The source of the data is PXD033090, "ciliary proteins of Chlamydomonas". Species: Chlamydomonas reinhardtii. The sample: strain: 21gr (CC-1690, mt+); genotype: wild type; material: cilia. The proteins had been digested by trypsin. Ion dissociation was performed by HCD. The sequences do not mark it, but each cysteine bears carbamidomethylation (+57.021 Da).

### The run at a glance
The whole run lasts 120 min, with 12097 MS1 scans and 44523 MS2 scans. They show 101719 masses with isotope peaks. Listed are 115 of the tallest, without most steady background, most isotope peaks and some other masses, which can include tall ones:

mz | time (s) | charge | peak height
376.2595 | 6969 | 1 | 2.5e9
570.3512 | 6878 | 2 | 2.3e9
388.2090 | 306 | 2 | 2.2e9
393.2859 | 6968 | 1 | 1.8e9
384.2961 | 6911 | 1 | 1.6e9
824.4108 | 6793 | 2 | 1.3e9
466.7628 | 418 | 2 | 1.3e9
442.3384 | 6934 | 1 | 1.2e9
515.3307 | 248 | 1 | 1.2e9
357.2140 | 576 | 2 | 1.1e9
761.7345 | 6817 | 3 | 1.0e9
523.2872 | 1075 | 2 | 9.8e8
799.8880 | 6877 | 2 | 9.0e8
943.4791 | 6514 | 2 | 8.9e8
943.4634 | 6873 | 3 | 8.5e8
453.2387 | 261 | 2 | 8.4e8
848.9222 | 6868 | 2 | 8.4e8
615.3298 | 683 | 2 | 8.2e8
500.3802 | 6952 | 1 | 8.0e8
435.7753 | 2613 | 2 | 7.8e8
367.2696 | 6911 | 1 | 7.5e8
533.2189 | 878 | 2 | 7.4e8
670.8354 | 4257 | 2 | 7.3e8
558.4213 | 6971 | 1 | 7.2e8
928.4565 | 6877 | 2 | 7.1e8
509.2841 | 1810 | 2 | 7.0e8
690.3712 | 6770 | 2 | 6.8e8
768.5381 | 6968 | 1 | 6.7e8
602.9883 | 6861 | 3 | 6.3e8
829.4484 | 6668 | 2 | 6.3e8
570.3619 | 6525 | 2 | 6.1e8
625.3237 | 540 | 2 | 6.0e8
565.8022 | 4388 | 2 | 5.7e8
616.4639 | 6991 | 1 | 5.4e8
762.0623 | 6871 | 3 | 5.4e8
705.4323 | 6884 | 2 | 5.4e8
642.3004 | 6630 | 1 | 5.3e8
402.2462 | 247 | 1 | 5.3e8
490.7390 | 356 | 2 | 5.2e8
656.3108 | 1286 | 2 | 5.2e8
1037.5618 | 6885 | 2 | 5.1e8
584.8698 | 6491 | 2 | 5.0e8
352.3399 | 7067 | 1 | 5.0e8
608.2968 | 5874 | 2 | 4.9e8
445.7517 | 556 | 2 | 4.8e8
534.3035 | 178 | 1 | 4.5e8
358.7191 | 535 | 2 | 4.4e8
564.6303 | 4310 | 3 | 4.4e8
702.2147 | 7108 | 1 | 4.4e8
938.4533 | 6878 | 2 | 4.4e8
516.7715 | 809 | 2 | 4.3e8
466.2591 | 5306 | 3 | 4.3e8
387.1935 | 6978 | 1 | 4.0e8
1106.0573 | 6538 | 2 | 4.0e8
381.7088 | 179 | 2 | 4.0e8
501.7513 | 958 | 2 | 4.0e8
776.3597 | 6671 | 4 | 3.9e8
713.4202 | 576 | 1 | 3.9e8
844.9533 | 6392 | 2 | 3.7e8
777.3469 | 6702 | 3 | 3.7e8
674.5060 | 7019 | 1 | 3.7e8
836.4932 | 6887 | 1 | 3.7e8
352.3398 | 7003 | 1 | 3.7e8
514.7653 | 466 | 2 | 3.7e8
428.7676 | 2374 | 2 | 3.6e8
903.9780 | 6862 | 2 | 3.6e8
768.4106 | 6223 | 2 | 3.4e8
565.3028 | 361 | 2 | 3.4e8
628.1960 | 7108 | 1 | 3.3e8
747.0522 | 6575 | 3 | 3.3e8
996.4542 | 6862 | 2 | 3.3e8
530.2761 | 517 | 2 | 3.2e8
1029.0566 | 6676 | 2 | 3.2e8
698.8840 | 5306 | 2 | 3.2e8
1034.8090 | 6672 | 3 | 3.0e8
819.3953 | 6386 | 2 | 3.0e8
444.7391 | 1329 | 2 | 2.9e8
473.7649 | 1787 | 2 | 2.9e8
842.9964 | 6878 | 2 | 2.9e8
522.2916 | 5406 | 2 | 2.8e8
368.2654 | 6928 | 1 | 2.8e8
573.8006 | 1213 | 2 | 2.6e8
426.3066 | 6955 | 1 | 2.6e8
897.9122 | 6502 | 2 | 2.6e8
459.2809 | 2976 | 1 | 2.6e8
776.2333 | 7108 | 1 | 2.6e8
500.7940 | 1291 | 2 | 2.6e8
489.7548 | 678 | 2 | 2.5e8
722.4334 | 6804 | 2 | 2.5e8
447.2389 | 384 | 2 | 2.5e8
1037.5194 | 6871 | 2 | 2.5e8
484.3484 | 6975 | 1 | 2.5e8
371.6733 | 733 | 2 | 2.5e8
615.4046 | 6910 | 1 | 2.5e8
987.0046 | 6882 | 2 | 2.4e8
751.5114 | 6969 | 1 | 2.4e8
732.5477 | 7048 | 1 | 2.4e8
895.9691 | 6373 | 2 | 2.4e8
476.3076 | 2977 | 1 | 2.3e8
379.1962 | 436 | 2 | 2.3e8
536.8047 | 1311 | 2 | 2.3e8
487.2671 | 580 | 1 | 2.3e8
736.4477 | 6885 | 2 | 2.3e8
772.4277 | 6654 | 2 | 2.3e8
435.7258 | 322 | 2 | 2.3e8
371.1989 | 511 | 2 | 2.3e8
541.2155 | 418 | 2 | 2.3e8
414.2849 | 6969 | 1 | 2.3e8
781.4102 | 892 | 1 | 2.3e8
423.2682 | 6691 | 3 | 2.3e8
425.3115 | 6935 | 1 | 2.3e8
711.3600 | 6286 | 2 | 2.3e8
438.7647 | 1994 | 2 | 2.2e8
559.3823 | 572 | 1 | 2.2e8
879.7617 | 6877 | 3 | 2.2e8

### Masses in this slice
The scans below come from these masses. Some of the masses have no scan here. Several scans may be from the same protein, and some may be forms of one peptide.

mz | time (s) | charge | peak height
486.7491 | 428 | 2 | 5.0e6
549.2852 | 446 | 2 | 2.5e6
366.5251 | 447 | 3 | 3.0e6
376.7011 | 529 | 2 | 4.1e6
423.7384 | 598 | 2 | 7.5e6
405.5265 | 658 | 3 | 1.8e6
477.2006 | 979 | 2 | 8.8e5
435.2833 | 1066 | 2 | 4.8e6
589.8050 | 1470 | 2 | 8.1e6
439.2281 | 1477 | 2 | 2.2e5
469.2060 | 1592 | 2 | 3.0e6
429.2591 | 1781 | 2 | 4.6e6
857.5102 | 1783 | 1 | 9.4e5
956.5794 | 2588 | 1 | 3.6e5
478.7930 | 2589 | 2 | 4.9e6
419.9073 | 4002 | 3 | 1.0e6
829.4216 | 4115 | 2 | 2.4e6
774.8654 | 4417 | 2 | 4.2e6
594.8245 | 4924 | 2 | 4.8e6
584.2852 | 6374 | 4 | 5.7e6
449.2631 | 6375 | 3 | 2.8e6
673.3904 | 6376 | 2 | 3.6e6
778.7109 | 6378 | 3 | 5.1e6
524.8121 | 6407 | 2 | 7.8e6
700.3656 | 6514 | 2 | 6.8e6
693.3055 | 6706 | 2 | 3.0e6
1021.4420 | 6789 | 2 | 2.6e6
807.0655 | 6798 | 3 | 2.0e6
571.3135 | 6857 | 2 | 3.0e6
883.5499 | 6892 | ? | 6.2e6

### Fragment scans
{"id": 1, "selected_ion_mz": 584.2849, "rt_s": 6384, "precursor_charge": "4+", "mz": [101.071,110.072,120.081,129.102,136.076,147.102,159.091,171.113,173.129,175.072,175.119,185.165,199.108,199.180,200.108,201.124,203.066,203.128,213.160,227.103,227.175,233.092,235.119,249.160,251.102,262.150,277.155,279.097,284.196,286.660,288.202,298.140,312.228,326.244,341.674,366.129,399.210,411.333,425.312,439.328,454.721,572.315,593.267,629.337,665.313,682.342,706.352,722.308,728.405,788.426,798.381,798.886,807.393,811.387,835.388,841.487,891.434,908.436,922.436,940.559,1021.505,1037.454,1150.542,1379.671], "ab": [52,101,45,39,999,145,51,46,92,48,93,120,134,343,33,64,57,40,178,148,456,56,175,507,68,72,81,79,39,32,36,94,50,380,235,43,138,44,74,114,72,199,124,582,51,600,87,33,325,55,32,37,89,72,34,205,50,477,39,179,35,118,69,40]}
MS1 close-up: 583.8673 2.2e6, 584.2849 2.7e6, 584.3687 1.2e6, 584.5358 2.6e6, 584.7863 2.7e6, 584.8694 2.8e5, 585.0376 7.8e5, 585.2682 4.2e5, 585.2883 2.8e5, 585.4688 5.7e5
Labelled peaks:
ion	m/z
y(1)+	175.12
y(2)+	262.15
y(3)+	399.21
y(3)++	200.11
y(5)+	682.34
y(5)++	341.67
y(6)+	811.39
y(7)+	908.44
y(7)++	454.72
y(11)+	1379.67
y(13)++	807.39
b(2)+	277.16
b(10)++	593.27
y(5)-NH3+	665.31
y(13)-H2O++	798.38
y(13)-NH3++	798.89
a(2)+	249.16
int. SL-CO	173.13
int. DS-CO	175.07
int. EP-CO	199.11
int. SL	201.12
int. DS	203.07
int. EP	227.10
int. PH	235.12
int. YD-CO	251.10
int. YD	279.10
int. YDS	366.13
int. PHTEQL	706.35
immonium Q	101.07
immonium H	110.07
immonium Y	136.08
immonium W	159.09
Candidates:
  IYDSLEPHTEQLPEPWHSR, 0.99
From: Dynein axonemal heavy chain 7 (CHLRE_02g141606v5, A0A2K3E486)

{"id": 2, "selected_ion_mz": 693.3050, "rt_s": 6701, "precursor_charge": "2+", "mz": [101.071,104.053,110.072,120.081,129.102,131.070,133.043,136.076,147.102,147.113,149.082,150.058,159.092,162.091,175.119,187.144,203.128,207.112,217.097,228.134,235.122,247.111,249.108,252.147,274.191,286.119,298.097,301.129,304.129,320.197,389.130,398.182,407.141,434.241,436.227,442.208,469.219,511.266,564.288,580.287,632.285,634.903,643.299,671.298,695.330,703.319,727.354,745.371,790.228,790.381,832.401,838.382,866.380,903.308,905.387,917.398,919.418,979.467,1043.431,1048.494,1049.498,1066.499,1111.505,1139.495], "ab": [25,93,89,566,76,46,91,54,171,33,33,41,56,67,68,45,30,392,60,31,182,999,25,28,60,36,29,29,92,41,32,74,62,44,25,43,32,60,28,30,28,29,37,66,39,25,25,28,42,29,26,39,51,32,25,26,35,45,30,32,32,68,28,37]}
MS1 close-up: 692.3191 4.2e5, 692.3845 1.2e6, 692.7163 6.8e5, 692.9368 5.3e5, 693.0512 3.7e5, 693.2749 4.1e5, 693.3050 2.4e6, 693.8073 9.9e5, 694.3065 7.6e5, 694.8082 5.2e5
Labelled peaks:
ion	m/z
y(1)+	150.06
y(2)+	247.11
y(3)+	407.14
y(7)+	917.40
b(6)+	703.32
b(7)+	866.38
b(8)+	979.47
b(9)+	1139.50
y(3)-H2O+	389.13
b(2)-H2O+	217.10
b(3)-H2O+	304.13
a(2)+	207.11
a(7)+	838.38
a(9)+	1111.51
int. HY	301.13
int. PHY	398.18
int. SFPH	469.22
int. PHYL	511.27
int. PHYLC	671.30
immonium M	104.05
immonium H	110.07
immonium F	120.08
immonium C(cam)	133.04
immonium Y	136.08
Candidates:
  FSSFPHYLCPM, 0.99
From: Dynein axonemal heavy chain 7 (CHLRE_02g141606v5, A0A2K3E486)

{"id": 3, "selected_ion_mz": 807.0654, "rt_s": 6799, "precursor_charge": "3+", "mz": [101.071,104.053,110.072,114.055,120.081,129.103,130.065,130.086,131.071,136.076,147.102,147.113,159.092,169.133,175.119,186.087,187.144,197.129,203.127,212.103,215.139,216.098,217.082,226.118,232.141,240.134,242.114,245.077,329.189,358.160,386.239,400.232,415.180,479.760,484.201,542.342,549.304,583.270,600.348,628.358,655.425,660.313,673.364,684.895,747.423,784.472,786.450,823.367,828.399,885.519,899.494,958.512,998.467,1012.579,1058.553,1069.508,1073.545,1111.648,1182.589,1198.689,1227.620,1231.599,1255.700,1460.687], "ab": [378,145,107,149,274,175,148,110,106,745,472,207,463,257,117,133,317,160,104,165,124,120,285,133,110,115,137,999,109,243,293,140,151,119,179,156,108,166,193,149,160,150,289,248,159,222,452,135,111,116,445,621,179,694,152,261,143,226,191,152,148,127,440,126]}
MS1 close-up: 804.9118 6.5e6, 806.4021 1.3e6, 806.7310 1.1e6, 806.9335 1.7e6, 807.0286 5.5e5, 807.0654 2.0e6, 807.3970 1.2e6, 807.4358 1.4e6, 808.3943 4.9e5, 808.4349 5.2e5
Labelled peaks:
ion	m/z
y(1)+	175.12
y(2)+	232.14
y(6)+	673.36
y(7)+	786.45
y(8)+	885.52
b(5)+	660.31
immonium Q	101.07
immonium M	104.05
immonium Y	136.08
Candidates:
  RYPQDYYNSMNTVLAQELGR picked at isotope +1, 0.75
  something else, 0.25
From: Dynein axonemal heavy chain 7 (CHLRE_02g141606v5, A0A2K3E486), if the peptide is right

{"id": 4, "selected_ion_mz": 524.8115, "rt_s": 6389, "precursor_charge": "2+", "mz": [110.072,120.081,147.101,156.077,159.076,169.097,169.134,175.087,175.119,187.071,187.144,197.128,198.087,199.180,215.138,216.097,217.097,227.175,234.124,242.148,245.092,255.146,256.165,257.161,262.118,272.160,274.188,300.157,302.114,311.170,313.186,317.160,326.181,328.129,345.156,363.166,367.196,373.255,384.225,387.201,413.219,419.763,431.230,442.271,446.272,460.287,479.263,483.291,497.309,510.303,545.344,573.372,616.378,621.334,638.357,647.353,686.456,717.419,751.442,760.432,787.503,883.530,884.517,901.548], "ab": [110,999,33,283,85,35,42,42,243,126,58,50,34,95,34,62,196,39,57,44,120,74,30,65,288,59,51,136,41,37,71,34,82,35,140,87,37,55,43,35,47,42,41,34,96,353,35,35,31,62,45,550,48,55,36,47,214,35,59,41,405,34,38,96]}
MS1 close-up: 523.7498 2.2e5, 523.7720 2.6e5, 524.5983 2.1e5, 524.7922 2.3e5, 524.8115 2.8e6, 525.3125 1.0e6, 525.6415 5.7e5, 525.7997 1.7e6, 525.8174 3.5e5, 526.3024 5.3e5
Labelled peaks:
ion	m/z
y(1)+	175.12
y(2)+	274.19
y(3)+	373.26
y(4)+	460.29
y(5)+	573.37
y(6)+	686.46
y(7)+	787.50
y(8)+	901.55
b(2)+	262.12
b(3)+	363.17
y(2)-NH3+	257.16
y(8)-H2O+	883.53
y(8)-NH3+	884.52
b(2)-NH3+	245.09
b(3)-H2O+	345.16
a(2)+	234.12
int. TL-CO	187.14
int. TL-H2O	197.13
int. NT-H2O	198.09
int. LL-CO	199.18
int. TL	215.14
int. NT	216.10
int. LL	227.18
immonium F	120.08
Candidates:
  FNTLLSVVR, 0.99
From: Dynein axonemal heavy chain 7 (CHLRE_02g141606v5, A0A2K3E486)

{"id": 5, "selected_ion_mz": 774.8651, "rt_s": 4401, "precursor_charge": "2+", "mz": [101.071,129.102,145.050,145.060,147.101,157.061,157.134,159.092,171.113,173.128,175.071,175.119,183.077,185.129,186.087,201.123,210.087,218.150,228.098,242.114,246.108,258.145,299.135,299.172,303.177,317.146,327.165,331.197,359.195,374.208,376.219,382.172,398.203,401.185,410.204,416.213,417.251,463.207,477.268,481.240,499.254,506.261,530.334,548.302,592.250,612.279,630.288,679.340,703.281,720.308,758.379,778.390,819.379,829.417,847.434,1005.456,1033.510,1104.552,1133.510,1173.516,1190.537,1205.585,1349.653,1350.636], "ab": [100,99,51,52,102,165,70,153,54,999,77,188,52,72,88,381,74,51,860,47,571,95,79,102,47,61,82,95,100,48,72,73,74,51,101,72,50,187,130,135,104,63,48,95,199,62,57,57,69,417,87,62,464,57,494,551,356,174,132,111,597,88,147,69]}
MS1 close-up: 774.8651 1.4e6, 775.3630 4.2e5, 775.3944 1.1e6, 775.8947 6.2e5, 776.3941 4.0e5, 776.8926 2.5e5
Labelled peaks:
ion	m/z
y(1)+	175.12
y(2)+	303.18
y(3)+	463.21
y(4)+	592.25
y(5)+	720.31
y(6)+	819.38
y(7)+	1005.46
y(8)+	1133.51
y(9)+	1190.54
b(2)+	175.07
b(3)+	246.11
b(4)+	359.20
b(5)+	416.21
b(8)+	829.42
y(5)-NH3+	703.28
y(6)-H2O++	401.19
y(9)-NH3+	1173.52
b(2)-H2O+	157.06
b(3)-H2O+	228.10
b(5)-H2O+	398.20
a(4)+	331.20
int. AL-CO	157.13
int. LG	171.11
int. AL	185.13
int. GQ	186.09
int. LGQ	299.17
immonium Q	101.07
immonium W	159.09
Candidates:
  SSALGQWVQECQR, 0.99
From: Dynein axonemal heavy chain 7 (CHLRE_02g141606v5, A0A2K3E486)

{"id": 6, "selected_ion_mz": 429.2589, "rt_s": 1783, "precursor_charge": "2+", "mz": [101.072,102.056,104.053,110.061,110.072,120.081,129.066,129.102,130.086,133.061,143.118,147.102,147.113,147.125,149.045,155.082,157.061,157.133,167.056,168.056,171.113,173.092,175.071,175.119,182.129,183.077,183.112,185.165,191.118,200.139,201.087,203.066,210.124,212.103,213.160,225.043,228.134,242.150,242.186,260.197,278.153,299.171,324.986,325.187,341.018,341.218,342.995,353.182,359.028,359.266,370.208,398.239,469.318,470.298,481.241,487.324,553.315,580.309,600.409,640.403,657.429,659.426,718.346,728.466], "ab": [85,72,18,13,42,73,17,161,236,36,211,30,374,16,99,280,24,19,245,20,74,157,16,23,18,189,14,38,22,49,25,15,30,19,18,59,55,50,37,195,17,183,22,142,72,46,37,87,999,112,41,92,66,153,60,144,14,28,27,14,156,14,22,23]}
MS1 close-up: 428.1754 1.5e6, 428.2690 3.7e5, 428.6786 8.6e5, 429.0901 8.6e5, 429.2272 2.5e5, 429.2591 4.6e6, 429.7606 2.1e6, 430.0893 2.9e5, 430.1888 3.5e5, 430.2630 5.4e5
Labelled peaks:
ion	m/z
y(1)+	147.11
y(2)+	260.20
y(3)+	359.27
y(4)+	487.32
y(5)+	600.41
y(6)+	657.43
y(7)+	728.47
b(2)+	201.09
y(1)-H2O+	129.10
y(1)-NH3+	130.09
y(2)-H2O+	242.19
y(4)-NH3+	470.30
y(6)-NH3+	640.40
b(2)-H2O+	183.08
b(4)-H2O+	353.18
b(5)-H2O+	481.24
b(6)-H2O+	580.31
a(1)+	102.06
a(2)+	173.09
int. AGL	242.15
int. GLQ	299.17
int. LQV	341.22
int. AGLQ	370.21
int. GLQV	398.24
immonium Q	101.07
Candidates:
  EAGLQVIK, 0.99
From: Dynein axonemal heavy chain 7 (CHLRE_02g141606v5, A0A2K3E486)

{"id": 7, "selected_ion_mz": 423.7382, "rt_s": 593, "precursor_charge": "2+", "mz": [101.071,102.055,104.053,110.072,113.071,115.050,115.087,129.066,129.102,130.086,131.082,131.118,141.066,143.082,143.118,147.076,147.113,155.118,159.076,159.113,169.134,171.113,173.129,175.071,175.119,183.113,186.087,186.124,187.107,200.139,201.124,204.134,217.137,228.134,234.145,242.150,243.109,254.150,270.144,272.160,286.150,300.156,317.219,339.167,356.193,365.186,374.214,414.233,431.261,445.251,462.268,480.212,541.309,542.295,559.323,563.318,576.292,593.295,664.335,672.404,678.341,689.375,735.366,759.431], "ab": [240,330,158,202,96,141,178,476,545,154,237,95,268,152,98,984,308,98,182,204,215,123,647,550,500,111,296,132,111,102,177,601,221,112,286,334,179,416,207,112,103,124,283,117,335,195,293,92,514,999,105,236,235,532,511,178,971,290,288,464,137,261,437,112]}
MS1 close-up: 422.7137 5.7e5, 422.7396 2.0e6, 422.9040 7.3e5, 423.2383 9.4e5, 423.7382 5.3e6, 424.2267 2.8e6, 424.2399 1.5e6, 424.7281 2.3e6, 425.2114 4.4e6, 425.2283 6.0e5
Labelled peaks:
ion	m/z
y(1)+	147.11
y(2)+	204.13
y(3)+	317.22
y(4)+	431.26
y(5)+	559.32
y(6)+	672.40
y(7)+	759.43
b(2)+	175.07
y(1)-H2O+	129.10
y(1)-NH3+	130.09
y(2)-H2O+	186.12
y(2)-NH3+	187.11
y(4)-NH3+	414.23
y(5)-NH3+	542.30
b(3)-H2O+	270.14
a(2)+	147.08
int. LQN	356.19
immonium Q	101.07
Candidates:
  SSLQNLGK, 0.99
From: Dynein axonemal heavy chain 7 (CHLRE_02g141606v5, A0A2K3E486)
Another precursor seems to contribute: ASLMAAQR (2+), giving b(2)+ 159.08, y(1)+ 175.12, b(3)+ 272.16, y(3)+ 374.21, y(4)+ 445.25, y(5)+ 576.29, y(6)+ 689.38

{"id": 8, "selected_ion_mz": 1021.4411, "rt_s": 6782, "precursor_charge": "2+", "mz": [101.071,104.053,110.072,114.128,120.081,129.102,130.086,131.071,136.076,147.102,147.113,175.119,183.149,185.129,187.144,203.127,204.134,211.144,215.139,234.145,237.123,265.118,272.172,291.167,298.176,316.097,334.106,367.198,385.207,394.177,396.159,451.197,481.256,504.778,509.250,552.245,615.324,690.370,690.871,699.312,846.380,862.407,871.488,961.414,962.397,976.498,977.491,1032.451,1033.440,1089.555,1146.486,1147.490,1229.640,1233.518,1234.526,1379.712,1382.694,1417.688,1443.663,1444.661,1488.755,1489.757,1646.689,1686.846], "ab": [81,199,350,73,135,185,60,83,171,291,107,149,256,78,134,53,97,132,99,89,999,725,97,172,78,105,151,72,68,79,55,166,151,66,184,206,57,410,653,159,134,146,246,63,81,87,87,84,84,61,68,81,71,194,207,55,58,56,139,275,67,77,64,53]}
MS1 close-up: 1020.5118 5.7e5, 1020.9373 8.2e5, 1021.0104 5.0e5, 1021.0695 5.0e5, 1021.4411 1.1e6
Labelled peaks:
ion	m/z
y(1)+	147.11
y(2)+	234.15
y(3)+	394.18
y(4)+	451.20
y(5)+	552.25
y(6)+	699.31
y(7)+	846.38
y(8)+	961.41
y(9)+	1032.45
y(10)+	1146.49
y(11)+	1233.52
y(13)+	1443.66
b(2)+	265.12
b(3)+	396.16
y(1)-H2O+	129.10
y(1)-NH3+	130.09
a(2)+	237.12
int. PIS	298.18
int. MSD-H2O	316.10
int. MSD	334.11
immonium M	104.05
immonium F	120.08
immonium Y	136.08
y(10)+ 13C	1147.49
y(11)+ 13C	1234.53
y(13)+ 13C	1444.66
Candidates:
  TYMSDPISNADFFTGCSK picked at isotope +1, 0.99
From: Dynein axonemal heavy chain 7 (CHLRE_02g141606v5, A0A2K3E486)

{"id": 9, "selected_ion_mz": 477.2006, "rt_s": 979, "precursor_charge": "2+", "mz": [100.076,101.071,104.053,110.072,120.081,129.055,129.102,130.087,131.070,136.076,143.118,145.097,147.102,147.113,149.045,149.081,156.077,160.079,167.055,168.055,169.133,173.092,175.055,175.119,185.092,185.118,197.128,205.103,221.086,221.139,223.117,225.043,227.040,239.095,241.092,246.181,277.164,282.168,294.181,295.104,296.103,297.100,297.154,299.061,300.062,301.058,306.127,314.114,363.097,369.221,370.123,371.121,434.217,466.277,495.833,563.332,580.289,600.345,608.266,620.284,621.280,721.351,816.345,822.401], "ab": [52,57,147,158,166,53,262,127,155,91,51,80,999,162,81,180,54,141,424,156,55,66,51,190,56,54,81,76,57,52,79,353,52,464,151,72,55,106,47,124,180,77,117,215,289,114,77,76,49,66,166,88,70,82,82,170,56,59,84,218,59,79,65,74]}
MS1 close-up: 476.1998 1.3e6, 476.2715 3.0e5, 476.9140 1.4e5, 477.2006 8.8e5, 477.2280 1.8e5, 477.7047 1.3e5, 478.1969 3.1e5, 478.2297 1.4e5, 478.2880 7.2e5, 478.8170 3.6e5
Labelled peaks:
ion	m/z
y(1)+	175.12
y(3)+	434.22
y(5)+	620.28
a(2)+	306.13
immonium M	104.05
Candidates:
  M[Oxidation]WGEVCR, 0.85
  something else, 0.15
From: Dynein axonemal heavy chain 7 (CHLRE_02g141606v5, A0A2K3E486)

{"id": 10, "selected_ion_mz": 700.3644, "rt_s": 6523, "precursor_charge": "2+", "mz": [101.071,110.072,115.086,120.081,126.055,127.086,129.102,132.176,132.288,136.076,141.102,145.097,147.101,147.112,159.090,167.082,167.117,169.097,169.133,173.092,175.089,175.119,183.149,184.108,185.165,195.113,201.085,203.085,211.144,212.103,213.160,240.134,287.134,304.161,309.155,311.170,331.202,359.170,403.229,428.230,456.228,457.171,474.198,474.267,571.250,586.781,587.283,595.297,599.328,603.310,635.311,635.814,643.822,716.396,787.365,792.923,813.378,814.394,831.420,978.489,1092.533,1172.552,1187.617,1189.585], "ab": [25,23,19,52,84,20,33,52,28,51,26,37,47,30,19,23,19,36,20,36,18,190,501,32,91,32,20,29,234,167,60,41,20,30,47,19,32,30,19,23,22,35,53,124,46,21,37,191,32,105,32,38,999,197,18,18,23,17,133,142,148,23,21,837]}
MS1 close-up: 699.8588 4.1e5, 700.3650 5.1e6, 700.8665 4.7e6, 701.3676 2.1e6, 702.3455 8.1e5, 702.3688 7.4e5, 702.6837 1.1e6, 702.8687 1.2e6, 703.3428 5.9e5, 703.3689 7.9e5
Labelled peaks:
ion	m/z
y(1)+	175.12
y(2)+	304.16
y(3)+	403.23
y(4)+	474.27
y(5)+	603.31
y(6)+	716.40
y(7)+	831.42
y(8)+	978.49
y(9)+	1092.53
y(10)+	1189.59
y(10)++	595.30
y(11)++	643.82
b(2)+	211.14
y(2)-NH3+	287.13
y(7)-NH3+	814.39
y(10)-NH3+	1172.55
y(10)-NH3++	586.78
y(11)-NH3++	635.31
a(2)+	183.15
int. PP-CO	167.12
int. EA-CO	173.09
int. PN-CO	184.11
int. PP	195.11
int. EA	201.09
int. PN	212.10
int. PPN	309.16
int. PNF	359.17
int. PPNF	456.23
int. PNFD	474.20
int. PPNFD	571.25
int. PNFDI	587.28
immonium F	120.08
y(11)-NH3++ 13C	635.81
Candidates:
  LPPNFDIEAVER, 0.99
From: Dynein axonemal heavy chain 7 (CHLRE_02g141606v5, A0A2K3E486)

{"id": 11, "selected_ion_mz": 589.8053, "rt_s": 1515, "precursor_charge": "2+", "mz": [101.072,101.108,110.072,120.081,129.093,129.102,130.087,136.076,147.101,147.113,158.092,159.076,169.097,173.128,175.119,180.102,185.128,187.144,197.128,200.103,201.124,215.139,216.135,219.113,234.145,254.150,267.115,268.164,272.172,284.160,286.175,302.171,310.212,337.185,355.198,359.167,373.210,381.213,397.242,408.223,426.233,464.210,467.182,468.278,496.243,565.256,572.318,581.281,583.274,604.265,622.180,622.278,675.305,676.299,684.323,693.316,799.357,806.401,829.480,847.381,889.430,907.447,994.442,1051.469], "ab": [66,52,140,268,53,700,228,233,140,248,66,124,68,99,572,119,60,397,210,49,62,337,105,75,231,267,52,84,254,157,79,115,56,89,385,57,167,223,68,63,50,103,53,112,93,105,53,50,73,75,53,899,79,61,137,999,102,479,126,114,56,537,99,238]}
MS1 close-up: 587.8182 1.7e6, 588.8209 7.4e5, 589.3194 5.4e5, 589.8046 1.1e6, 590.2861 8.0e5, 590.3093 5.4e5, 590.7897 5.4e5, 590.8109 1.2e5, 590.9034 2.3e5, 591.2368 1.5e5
Labelled peaks:
ion	m/z
y(1)+	175.12
y(4)+	464.21
y(5)+	565.26
y(6)+	622.28
y(7)+	693.32
y(8)+	806.40
y(9)+	907.45
b(2)+	159.08
b(4)+	373.21
y(1)-NH3+	158.09
y(3)-H2O+	359.17
y(6)-H2O+	604.27
y(7)-H2O+	675.31
y(9)-H2O+	889.43
b(3)-H2O+	254.15
b(4)-H2O+	355.20
b(5)-H2O+	468.28
int. SI-CO	173.13
int. LA	185.13
int. IT-CO	187.14
int. IT-H2O	197.13
int. SI	201.12
int. IT	215.14
int. TLA-H2O	268.16
int. SIT-H2O	284.16
int. TLA	286.18
int. SIT	302.17
Candidates:
  ASITLAGTSSDR, 0.99
From: Flagellar associated protein (FAP141, A0ABF7PHH0)
Another precursor seems to contribute: KGFYTSDFSK (2+), giving y(1)+ 147.11, y(2)+ 234.15, y(3)+ 381.21, y(4)+ 496.24, y(5)+ 583.27, y(6)+ 684.32, b(7)+ 799.36, y(7)+ 847.38, y(9)+ 1051.47

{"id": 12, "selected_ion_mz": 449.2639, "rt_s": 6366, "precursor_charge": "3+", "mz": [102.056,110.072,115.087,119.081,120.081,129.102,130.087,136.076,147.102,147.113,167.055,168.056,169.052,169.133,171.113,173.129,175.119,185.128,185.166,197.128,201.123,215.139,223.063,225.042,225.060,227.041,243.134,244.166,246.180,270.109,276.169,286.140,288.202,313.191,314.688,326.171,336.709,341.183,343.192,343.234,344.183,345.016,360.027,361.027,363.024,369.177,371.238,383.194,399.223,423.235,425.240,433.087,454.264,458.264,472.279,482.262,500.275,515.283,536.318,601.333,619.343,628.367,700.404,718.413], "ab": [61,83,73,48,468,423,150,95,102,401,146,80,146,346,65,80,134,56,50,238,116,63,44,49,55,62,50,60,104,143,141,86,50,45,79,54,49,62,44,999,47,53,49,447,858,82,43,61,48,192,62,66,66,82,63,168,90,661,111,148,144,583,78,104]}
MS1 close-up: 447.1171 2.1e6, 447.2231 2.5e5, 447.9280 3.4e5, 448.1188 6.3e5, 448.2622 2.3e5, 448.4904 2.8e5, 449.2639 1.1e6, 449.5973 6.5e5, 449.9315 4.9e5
Labelled peaks:
ion	m/z
y(1)+	147.11
y(2)+	246.18
y(3)+	343.23
y(4)+	458.26
y(5)+	515.28
y(6)+	628.37
y(6)++	314.69
b(2)+	276.17
b(5)+	619.34
b(6)+	718.41
y(1)-H2O+	129.10
y(1)-NH3+	130.09
b(5)-H2O+	601.33
b(6)-H2O+	700.40
int. PV-CO	169.13
int. LG	171.11
int. TV-CO	173.13
int. PV	197.13
int. TV	201.12
int. LE-CO	215.14
int. LE	243.13
int. GDP	270.11
int. LGD	286.14
int. LET-H2O	326.17
int. LET	344.18
int. GDPV	369.18
int. LGDP	383.19
int. KLET	472.28
immonium E	102.06
immonium F	120.08
Candidates:
  FKLETVLGDPVK, 0.99
From: Dynein axonemal heavy chain 7 (CHLRE_02g141606v5, A0A2K3E486)

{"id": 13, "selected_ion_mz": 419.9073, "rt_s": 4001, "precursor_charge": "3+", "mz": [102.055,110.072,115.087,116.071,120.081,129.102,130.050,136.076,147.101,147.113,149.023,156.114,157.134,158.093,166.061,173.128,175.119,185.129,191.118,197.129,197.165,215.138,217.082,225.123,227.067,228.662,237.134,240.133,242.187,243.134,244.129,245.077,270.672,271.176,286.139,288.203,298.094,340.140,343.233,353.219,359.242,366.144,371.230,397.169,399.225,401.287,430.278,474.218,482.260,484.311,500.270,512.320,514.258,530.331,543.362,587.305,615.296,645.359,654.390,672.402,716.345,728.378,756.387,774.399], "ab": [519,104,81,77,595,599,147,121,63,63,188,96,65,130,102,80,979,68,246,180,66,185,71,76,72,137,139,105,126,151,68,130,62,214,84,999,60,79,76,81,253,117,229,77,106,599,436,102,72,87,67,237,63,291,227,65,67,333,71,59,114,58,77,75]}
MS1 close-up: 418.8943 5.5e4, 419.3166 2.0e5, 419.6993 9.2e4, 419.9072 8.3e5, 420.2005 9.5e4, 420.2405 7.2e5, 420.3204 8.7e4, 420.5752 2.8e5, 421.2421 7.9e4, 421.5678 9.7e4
Labelled peaks:
ion	m/z
y(1)+	175.12
y(2)+	288.20
y(3)+	401.29
y(4)+	530.33
y(5)+	645.36
y(6)+	774.40
b(2)+	242.19
b(3)+	371.23
b(4)+	484.31
b(6)+	728.38
y(1)-NH3+	158.09
y(2)-NH3+	271.18
y(4)-H2O+	512.32
y(6)-H2O+	756.39
b(3)-H2O+	353.22
a(3)+	343.23
int. EI-CO	215.14
int. ED-CO	217.08
int. EI-H2O	225.12
int. ED-H2O	227.07
int. EI	243.13
int. ED	245.08
int. KEIE	500.27
immonium E	102.06
Candidates:
  LKEIEDEILR, 0.99
From: Dynein axonemal heavy chain 7 (CHLRE_02g141606v5, A0A2K3E486)

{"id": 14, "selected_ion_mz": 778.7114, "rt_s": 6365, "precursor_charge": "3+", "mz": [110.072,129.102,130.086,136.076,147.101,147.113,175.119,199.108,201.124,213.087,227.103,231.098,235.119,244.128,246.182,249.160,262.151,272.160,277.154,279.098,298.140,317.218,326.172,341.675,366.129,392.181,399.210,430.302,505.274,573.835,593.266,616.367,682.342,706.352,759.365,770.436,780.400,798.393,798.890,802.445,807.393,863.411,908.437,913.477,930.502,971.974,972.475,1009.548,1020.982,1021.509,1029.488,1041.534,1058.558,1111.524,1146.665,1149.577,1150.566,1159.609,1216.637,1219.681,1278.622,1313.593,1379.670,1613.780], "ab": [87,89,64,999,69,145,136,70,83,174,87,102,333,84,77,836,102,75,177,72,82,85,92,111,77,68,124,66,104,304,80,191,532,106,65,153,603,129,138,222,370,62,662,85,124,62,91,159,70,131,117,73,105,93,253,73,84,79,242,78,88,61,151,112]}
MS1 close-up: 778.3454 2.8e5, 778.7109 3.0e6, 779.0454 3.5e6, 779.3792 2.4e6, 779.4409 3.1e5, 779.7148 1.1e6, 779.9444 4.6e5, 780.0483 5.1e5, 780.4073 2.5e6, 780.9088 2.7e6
The same neutral mass as scan 1, in a different charge state and at about the same time. The peaks in common include that scan's y(1)+, y(2)+, y(3)+, y(5)+, y(5)++, y(7)+, y(11)+ and y(13)++.
Labelled peaks:
ion	m/z
y(1)+	175.12
y(2)+	262.15
y(3)+	399.21
y(5)+	682.34
y(5)++	341.68
y(7)+	908.44
y(9)+	1149.58
y(10)+	1278.62
y(11)+	1379.67
y(13)+	1613.78
y(13)++	807.39
y(16)++	971.97
y(17)++	1029.49
b(2)+	277.15
b(3)+	392.18
b(11)+	1313.59
y(13)-H2O++	798.39
y(17)-NH3++	1020.98
a(2)+	249.16
int. EP-CO	199.11
int. SL	201.12
int. TE-H2O	213.09
int. EP	227.10
int. TE	231.10
int. PH	235.12
int. YD	279.10
int. YDS	366.13
int. PHTEQ	593.27
int. PHTEQL	706.35
immonium H	110.07
immonium Y	136.08
y(13)-H2O++ 13C	798.89
y(16)++ 13C	972.48
Candidates:
  IYDSLEPHTEQLPEPWHSR, 0.99
From: Dynein axonemal heavy chain 7 (CHLRE_02g141606v5, A0A2K3E486)

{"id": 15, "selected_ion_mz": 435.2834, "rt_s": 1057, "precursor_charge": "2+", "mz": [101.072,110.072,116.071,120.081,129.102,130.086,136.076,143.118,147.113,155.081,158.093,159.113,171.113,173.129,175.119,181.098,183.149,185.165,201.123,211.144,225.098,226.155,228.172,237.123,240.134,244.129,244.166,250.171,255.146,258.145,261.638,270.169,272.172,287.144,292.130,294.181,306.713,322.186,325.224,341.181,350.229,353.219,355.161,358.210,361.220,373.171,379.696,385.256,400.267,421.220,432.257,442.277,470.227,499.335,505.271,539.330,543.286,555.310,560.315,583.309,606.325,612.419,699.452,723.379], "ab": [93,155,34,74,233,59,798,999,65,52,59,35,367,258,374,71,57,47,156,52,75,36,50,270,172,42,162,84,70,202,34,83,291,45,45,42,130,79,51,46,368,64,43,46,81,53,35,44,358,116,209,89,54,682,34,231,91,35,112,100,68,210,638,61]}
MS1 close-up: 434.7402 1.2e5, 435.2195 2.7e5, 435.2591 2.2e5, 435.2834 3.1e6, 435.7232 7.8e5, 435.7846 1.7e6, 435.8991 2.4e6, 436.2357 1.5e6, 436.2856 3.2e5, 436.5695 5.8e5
Labelled peaks:
ion	m/z
y(1)+	175.12
y(2)+	272.17
y(3)+	400.27
y(4)+	499.34
y(4)++	250.17
y(5)+	612.42
y(5)++	306.71
y(6)+	699.45
y(6)++	350.23
b(2)+	171.11
b(3)+	258.15
y(1)-NH3+	158.09
y(2)-NH3+	255.15
b(3)-H2O+	240.13
b(4)-H2O+	353.22
a(2)+	143.12
int. LS-CO	173.13
int. LS	201.12
int. KP	226.16
int. VK	228.17
int. VKP	325.22
Candidates:
  GLSLVKPR, 0.99
From: Flagellar associated protein (FAP141, A0ABF7PHH0)

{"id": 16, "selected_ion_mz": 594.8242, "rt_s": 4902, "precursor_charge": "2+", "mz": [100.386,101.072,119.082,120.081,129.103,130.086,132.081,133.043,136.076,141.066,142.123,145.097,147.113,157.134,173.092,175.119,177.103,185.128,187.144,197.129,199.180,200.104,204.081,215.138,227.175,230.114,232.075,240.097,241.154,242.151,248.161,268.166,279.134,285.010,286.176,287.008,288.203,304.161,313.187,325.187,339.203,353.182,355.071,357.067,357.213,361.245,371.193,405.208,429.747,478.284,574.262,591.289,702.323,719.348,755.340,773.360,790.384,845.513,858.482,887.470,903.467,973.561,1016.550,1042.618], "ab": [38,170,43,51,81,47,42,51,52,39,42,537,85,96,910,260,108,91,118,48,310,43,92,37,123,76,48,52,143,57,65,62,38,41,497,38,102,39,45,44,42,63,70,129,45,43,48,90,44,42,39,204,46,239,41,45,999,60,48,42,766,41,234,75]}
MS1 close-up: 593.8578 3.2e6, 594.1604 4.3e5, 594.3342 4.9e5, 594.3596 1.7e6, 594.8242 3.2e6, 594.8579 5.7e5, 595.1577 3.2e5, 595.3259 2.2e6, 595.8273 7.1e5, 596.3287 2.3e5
Labelled peaks:
ion	m/z
y(1)+	175.12
y(2)+	304.16
y(3)+	405.21
y(4)+	591.29
y(5)+	719.35
y(6)+	790.38
y(7)+	903.47
y(8)+	1016.55
b(2)+	173.09
b(3)+	286.18
y(4)-NH3+	574.26
y(5)-NH3+	702.32
y(6)-NH3+	773.36
b(3)-H2O+	268.17
a(2)+	145.10
int. AI-CO	157.13
int. AI	185.13
int. II-CO	199.18
int. AQ	200.10
int. II	227.18
int. IAQ	313.19
immonium Q	101.07
Candidates:
  TAIIAQWTER, 0.99
From: Flagellar associated protein (FAP141, A0ABF7PHH0)

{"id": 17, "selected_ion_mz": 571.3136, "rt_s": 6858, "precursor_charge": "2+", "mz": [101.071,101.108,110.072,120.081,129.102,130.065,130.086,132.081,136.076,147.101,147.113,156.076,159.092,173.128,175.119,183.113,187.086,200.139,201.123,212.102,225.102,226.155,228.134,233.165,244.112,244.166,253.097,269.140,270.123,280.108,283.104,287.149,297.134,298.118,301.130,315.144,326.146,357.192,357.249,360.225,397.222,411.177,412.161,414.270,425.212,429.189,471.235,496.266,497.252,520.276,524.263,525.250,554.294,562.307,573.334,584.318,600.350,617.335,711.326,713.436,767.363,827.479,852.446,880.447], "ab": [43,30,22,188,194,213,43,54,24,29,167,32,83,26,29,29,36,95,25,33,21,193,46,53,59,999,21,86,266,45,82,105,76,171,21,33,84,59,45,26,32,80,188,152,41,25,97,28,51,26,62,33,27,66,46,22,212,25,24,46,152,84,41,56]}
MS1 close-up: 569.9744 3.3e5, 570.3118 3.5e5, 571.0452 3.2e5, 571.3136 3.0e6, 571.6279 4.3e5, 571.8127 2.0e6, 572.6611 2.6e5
Labelled peaks:
ion	m/z
y(1)+	147.11
y(2)+	244.17
y(3)+	357.25
y(4)+	414.27
y(5)+	600.35
y(6)+	713.44
y(7)+	827.48
b(2)+	315.14
b(3)+	429.19
y(1)-H2O+	129.10
y(1)-NH3+	130.09
y(2)-H2O+	226.16
b(2)-H2O+	297.13
b(2)-NH3+	298.12
b(3)-H2O+	411.18
b(3)-NH3+	412.16
b(4)-H2O+	524.26
b(4)-NH3+	525.25
b(5)-NH3+	711.33
b(6)-H2O+	767.36
b(7)-H2O+	880.45
a(1)+	101.07
a(2)+	287.15
precursor-H2O++	562.31
int. NI-CO	200.14
int. NI	228.13
int. WN	301.13
int. IWG	357.19
int. NIWG	471.24
immonium K	101.11
immonium W	159.09
Candidates:
  QWNIWGLPK, 0.99
From: Dynein axonemal heavy chain 7 (CHLRE_02g141606v5, A0A2K3E486)

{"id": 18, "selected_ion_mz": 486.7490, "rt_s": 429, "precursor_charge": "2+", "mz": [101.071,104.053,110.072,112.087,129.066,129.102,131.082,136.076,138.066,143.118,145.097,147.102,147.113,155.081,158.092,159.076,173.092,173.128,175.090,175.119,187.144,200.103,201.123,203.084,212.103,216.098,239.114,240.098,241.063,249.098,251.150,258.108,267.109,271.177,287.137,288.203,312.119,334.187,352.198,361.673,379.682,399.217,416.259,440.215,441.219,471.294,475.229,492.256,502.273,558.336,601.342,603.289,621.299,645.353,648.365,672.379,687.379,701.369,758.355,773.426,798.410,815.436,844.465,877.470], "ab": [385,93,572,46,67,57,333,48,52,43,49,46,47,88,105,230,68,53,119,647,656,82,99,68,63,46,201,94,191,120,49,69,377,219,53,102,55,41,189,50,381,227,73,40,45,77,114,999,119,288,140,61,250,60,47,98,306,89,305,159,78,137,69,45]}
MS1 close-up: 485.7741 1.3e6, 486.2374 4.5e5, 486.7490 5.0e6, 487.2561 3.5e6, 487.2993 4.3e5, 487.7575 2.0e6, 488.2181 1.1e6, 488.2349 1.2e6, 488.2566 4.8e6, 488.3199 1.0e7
Labelled peaks:
ion	m/z
y(1)+	175.12
y(4)+	492.26
y(5)+	621.30
y(6)+	758.36
y(6)++	379.68
b(3)+	352.20
y(1)-NH3+	158.09
y(4)-NH3+	475.23
y(5)-H2O+	603.29
b(3)-H2O+	334.19
a(2)+	187.14
int. PG	155.08
int. HE-CO	239.11
int. HE-H2O	249.10
int. IH	251.15
int. HE	267.11
immonium H	110.07
immonium R-NH3	112.09
immonium Y	136.08
Candidates:
  TIHEPGYR, 0.98
From: Dynein axonemal heavy chain 7 (CHLRE_02g141606v5, A0A2K3E486)

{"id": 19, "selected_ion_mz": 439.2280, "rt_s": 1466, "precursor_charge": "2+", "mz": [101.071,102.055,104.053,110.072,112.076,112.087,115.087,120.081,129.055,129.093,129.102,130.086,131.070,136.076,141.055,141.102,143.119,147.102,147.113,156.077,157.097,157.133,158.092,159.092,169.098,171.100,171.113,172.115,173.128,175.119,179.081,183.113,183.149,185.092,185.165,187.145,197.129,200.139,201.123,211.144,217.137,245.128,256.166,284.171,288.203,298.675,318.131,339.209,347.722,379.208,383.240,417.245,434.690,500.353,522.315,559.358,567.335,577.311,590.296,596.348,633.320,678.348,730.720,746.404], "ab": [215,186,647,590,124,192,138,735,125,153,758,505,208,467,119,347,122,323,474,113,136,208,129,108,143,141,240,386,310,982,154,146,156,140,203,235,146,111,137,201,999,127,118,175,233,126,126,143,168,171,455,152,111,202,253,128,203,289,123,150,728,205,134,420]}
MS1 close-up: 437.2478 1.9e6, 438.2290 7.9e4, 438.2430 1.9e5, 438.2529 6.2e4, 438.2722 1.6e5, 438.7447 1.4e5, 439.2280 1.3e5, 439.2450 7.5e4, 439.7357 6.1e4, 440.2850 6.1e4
Labelled peaks:
ion	m/z
y(1)+	175.12
y(2)+	288.20
y(3)+	417.25
y(5)+	633.32
y(6)+	746.40
y(1)-NH3+	158.09
a(2)+	217.14
immonium E	102.06
immonium M	104.05
immonium R-NH3	112.09
Candidates:
  MLSEELR, 0.98
From: Dynein axonemal heavy chain 7 (CHLRE_02g141606v5, A0A2K3E486)

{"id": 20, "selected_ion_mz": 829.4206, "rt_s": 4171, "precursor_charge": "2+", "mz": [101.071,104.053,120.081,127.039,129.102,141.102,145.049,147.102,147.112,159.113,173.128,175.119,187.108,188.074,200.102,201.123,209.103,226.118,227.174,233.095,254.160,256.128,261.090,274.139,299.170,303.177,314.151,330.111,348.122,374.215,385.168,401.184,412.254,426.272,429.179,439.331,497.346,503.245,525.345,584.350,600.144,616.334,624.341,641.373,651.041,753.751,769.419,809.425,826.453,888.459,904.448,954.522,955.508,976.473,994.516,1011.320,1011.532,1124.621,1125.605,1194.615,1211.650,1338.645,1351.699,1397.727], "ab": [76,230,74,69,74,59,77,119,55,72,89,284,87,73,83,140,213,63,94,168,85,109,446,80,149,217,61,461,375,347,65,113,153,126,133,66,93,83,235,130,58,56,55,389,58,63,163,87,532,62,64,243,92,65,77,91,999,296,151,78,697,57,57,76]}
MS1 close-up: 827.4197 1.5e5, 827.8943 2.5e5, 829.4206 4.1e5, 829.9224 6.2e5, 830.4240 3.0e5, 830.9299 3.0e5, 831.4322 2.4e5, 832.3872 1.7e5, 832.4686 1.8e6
Labelled peaks:
ion	m/z
y(1)+	175.12
y(2)+	303.18
y(3)+	374.22
y(5)+	584.35
y(6)+	641.37
y(8)+	826.45
y(10)+	1011.53
y(11)+	1124.62
y(12)+	1211.65
b(2)+	261.09
b(3)+	348.12
y(6)-NH3+	624.34
y(8)-NH3+	809.43
y(10)-NH3+	994.52
y(12)-NH3+	1194.62
b(3)-H2O+	330.11
b(4)-H2O+	429.18
b(14)-NH3+	1338.65
a(2)+	233.10
int. SV-CO	159.11
int. SL-CO	173.13
int. SV	187.11
int. AQ	200.10
int. SL	201.12
int. SVS-H2O	256.13
int. SVS	274.14
int. LGQ	299.17
immonium Q	101.07
immonium M	104.05
Candidates:
  MESVSLGQGQGPIAQR, 0.99
From: Dynein axonemal heavy chain 7 (CHLRE_02g141606v5, A0A2K3E486)

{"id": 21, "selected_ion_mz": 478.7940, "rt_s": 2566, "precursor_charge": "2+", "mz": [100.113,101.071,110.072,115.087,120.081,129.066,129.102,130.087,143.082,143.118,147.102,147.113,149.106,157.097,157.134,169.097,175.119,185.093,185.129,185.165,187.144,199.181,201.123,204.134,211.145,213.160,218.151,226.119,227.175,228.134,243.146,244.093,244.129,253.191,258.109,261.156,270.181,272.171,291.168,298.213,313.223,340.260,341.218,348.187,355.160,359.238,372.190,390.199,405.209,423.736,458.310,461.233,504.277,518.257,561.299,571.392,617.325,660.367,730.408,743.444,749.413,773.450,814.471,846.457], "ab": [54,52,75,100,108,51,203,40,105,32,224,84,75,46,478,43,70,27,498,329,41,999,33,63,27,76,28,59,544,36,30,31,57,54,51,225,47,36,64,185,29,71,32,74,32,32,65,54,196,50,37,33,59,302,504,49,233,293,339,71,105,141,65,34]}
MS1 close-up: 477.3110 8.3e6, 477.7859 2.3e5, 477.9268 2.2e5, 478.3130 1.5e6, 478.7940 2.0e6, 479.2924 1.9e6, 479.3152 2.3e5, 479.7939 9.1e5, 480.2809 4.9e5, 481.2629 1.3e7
Labelled peaks:
ion	m/z
y(1)+	147.11
y(2)+	261.16
y(3)+	390.20
y(4)+	461.23
y(5)+	518.26
y(6)+	617.33
y(7)+	730.41
b(2)+	227.18
b(3)+	340.26
y(1)-H2O+	129.10
y(1)-NH3+	130.09
y(2)-H2O+	243.15
y(2)-NH3+	244.13
y(3)-H2O+	372.19
a(2)+	199.18
int. VGA	228.13
int. GAE	258.11
int. LVG	270.18
int. LVGA	341.22
Candidates:
  LILVGAENK, 0.99
From: Dynein axonemal heavy chain 7 (CHLRE_02g141606v5, A0A2K3E486)

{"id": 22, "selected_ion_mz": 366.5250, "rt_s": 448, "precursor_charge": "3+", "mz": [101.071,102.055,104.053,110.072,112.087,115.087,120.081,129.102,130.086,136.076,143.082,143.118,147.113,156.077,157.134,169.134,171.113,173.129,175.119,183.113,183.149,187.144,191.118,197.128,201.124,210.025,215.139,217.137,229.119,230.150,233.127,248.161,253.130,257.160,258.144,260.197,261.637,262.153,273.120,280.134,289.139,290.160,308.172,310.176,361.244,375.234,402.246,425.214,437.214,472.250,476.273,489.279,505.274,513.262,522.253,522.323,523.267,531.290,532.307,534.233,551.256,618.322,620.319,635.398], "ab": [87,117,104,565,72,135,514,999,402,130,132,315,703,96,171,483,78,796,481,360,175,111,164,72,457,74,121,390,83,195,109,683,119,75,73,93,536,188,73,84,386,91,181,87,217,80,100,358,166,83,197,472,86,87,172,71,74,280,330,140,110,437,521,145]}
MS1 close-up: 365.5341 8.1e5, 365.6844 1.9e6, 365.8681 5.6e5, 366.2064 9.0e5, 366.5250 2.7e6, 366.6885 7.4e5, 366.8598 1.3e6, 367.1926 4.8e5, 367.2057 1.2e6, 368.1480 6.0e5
Labelled peaks:
ion	m/z
y(1)+	147.11
y(2)+	248.16
y(3)+	361.24
y(4)+	476.27
b(2)+	171.11
b(3)+	308.17
b(4)+	437.21
b(5)+	551.26
y(1)-H2O+	129.10
y(1)-NH3+	130.09
y(2)-H2O+	230.15
b(3)-H2O+	290.16
b(5)-NH3+	534.23
a(2)+	143.12
immonium E	102.06
immonium H	110.07
Candidates:
  GLHENADITK, 0.99
From: Dynein axonemal heavy chain 7 (CHLRE_02g141606v5, A0A2K3E486)

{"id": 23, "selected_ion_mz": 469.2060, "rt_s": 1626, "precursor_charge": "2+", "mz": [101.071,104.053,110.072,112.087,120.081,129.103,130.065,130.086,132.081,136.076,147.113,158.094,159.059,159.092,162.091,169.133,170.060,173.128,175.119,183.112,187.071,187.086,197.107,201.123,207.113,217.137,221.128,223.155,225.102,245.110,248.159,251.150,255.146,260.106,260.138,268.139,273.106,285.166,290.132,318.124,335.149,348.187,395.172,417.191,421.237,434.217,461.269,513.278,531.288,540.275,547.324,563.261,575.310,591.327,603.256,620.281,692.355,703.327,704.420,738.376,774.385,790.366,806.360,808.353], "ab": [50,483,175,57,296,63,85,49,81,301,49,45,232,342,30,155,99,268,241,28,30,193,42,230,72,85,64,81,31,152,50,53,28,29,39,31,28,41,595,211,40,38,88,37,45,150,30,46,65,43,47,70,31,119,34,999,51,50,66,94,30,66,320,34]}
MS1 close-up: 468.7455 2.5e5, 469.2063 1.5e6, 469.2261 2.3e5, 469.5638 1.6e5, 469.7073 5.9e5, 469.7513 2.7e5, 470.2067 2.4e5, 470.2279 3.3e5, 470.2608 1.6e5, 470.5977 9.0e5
Against scan 9, the neutral mass is about 15.99 Da lighter. Shared peaks include that scan's y(1)+, y(3)+ and y(5)+.
Labelled peaks:
ion	m/z
y(1)+	175.12
y(2)+	335.15
y(3)+	434.22
y(4)+	563.26
y(5)+	620.28
y(6)+	806.36
b(2)+	318.12
b(5)+	603.26
y(1)-NH3+	158.09
y(3)-NH3+	417.19
y(6)-NH3++	395.17
a(2)+	290.13
int. GE	187.07
int. VC	260.11
immonium M	104.05
immonium R-NH3	112.09
immonium W	159.09
Candidates:
  MWGEVCR, 0.99
From: Dynein axonemal heavy chain 7 (CHLRE_02g141606v5, A0A2K3E486)
Another precursor seems to contribute: SLYNLGGSK (2+), giving y(1)+ 147.11, b(2)+ 201.12, y(4)+ 348.19, y(5)+ 461.27, y(6)+ 575.31, y(7)+ 738.38

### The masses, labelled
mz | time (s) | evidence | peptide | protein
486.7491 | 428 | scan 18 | TIHEPGYR | Dynein axonemal heavy chain 7 (A0A2K3E486)
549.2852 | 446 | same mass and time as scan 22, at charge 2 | GLHENADITK | Dynein axonemal heavy chain 7 (A0A2K3E486)
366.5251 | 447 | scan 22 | GLHENADITK | Dynein axonemal heavy chain 7 (A0A2K3E486)
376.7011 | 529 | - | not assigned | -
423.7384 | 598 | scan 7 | SSLQNLGK | Dynein axonemal heavy chain 7 (A0A2K3E486)
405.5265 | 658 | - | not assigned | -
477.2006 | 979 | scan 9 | M[Oxidation]WGEVCR | Dynein axonemal heavy chain 7 (A0A2K3E486)
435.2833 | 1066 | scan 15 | GLSLVKPR | FAP141
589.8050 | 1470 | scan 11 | ASITLAGTSSDR | FAP141
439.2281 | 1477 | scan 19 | MLSEELR | Dynein axonemal heavy chain 7 (A0A2K3E486)
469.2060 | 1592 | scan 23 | MWGEVCR | Dynein axonemal heavy chain 7 (A0A2K3E486)
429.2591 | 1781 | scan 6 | EAGLQVIK | Dynein axonemal heavy chain 7 (A0A2K3E486)
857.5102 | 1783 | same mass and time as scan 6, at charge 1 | EAGLQVIK | Dynein axonemal heavy chain 7 (A0A2K3E486)
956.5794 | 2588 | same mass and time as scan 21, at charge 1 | LILVGAENK | Dynein axonemal heavy chain 7 (A0A2K3E486)
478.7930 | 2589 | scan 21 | LILVGAENK | Dynein axonemal heavy chain 7 (A0A2K3E486)
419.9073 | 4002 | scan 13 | LKEIEDEILR | Dynein axonemal heavy chain 7 (A0A2K3E486)
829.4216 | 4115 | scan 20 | MESVSLGQGQGPIAQR | Dynein axonemal heavy chain 7 (A0A2K3E486)
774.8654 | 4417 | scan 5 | SSALGQWVQECQR | Dynein axonemal heavy chain 7 (A0A2K3E486)
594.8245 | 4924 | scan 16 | TAIIAQWTER | FAP141
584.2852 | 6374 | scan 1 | IYDSLEPHTEQLPEPWHSR | Dynein axonemal heavy chain 7 (A0A2K3E486)
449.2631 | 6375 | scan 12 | FKLETVLGDPVK | Dynein axonemal heavy chain 7 (A0A2K3E486)
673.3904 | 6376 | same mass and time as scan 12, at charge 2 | FKLETVLGDPVK | Dynein axonemal heavy chain 7 (A0A2K3E486)
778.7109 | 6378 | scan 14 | IYDSLEPHTEQLPEPWHSR | Dynein axonemal heavy chain 7 (A0A2K3E486)
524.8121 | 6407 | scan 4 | FNTLLSVVR | Dynein axonemal heavy chain 7 (A0A2K3E486)
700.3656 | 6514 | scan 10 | LPPNFDIEAVER | Dynein axonemal heavy chain 7 (A0A2K3E486)
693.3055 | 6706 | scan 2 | FSSFPHYLCPM | Dynein axonemal heavy chain 7 (A0A2K3E486)
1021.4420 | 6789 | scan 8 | TYMSDPISNADFFTGCSK picked at isotope +1 | Dynein axonemal heavy chain 7 (A0A2K3E486)
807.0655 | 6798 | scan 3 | RYPQDYYNSMNTVLAQELGR picked at isotope +1 (uncertain) | Dynein axonemal heavy chain 7 (A0A2K3E486), if the peptide is right
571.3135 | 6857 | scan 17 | QWNIWGLPK | Dynein axonemal heavy chain 7 (A0A2K3E486)
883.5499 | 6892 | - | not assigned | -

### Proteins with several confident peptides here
- Scans 1, 2, 4, 5, 6, 7, 8, 9, 10, 12, 13, 14, 17, 18, 19, 20, 21, 22 and 23: 17 peptides of Dynein axonemal heavy chain 7 (CHLRE_02g141606v5, A0A2K3E486). These scans cover residues 3052-3064, 3073-3084, 3087-3095, 3132-3139, 3258-3266, 3269-3278, 3422-3428, 3454-3460, 3487-3505, 3585-3600, 3682-3699, 3794-3801, 3836-3845, 3887-3898, 3919-3935 and 4095-4105 of its 4152 residues. Scan 3 may belong here too.
- Scans 11, 15 and 16: 3 peptides of Flagellar associated protein (FAP141, A0ABF7PHH0). These scans cover residues 31-40, 54-65 and 103-110 of its 111 residues.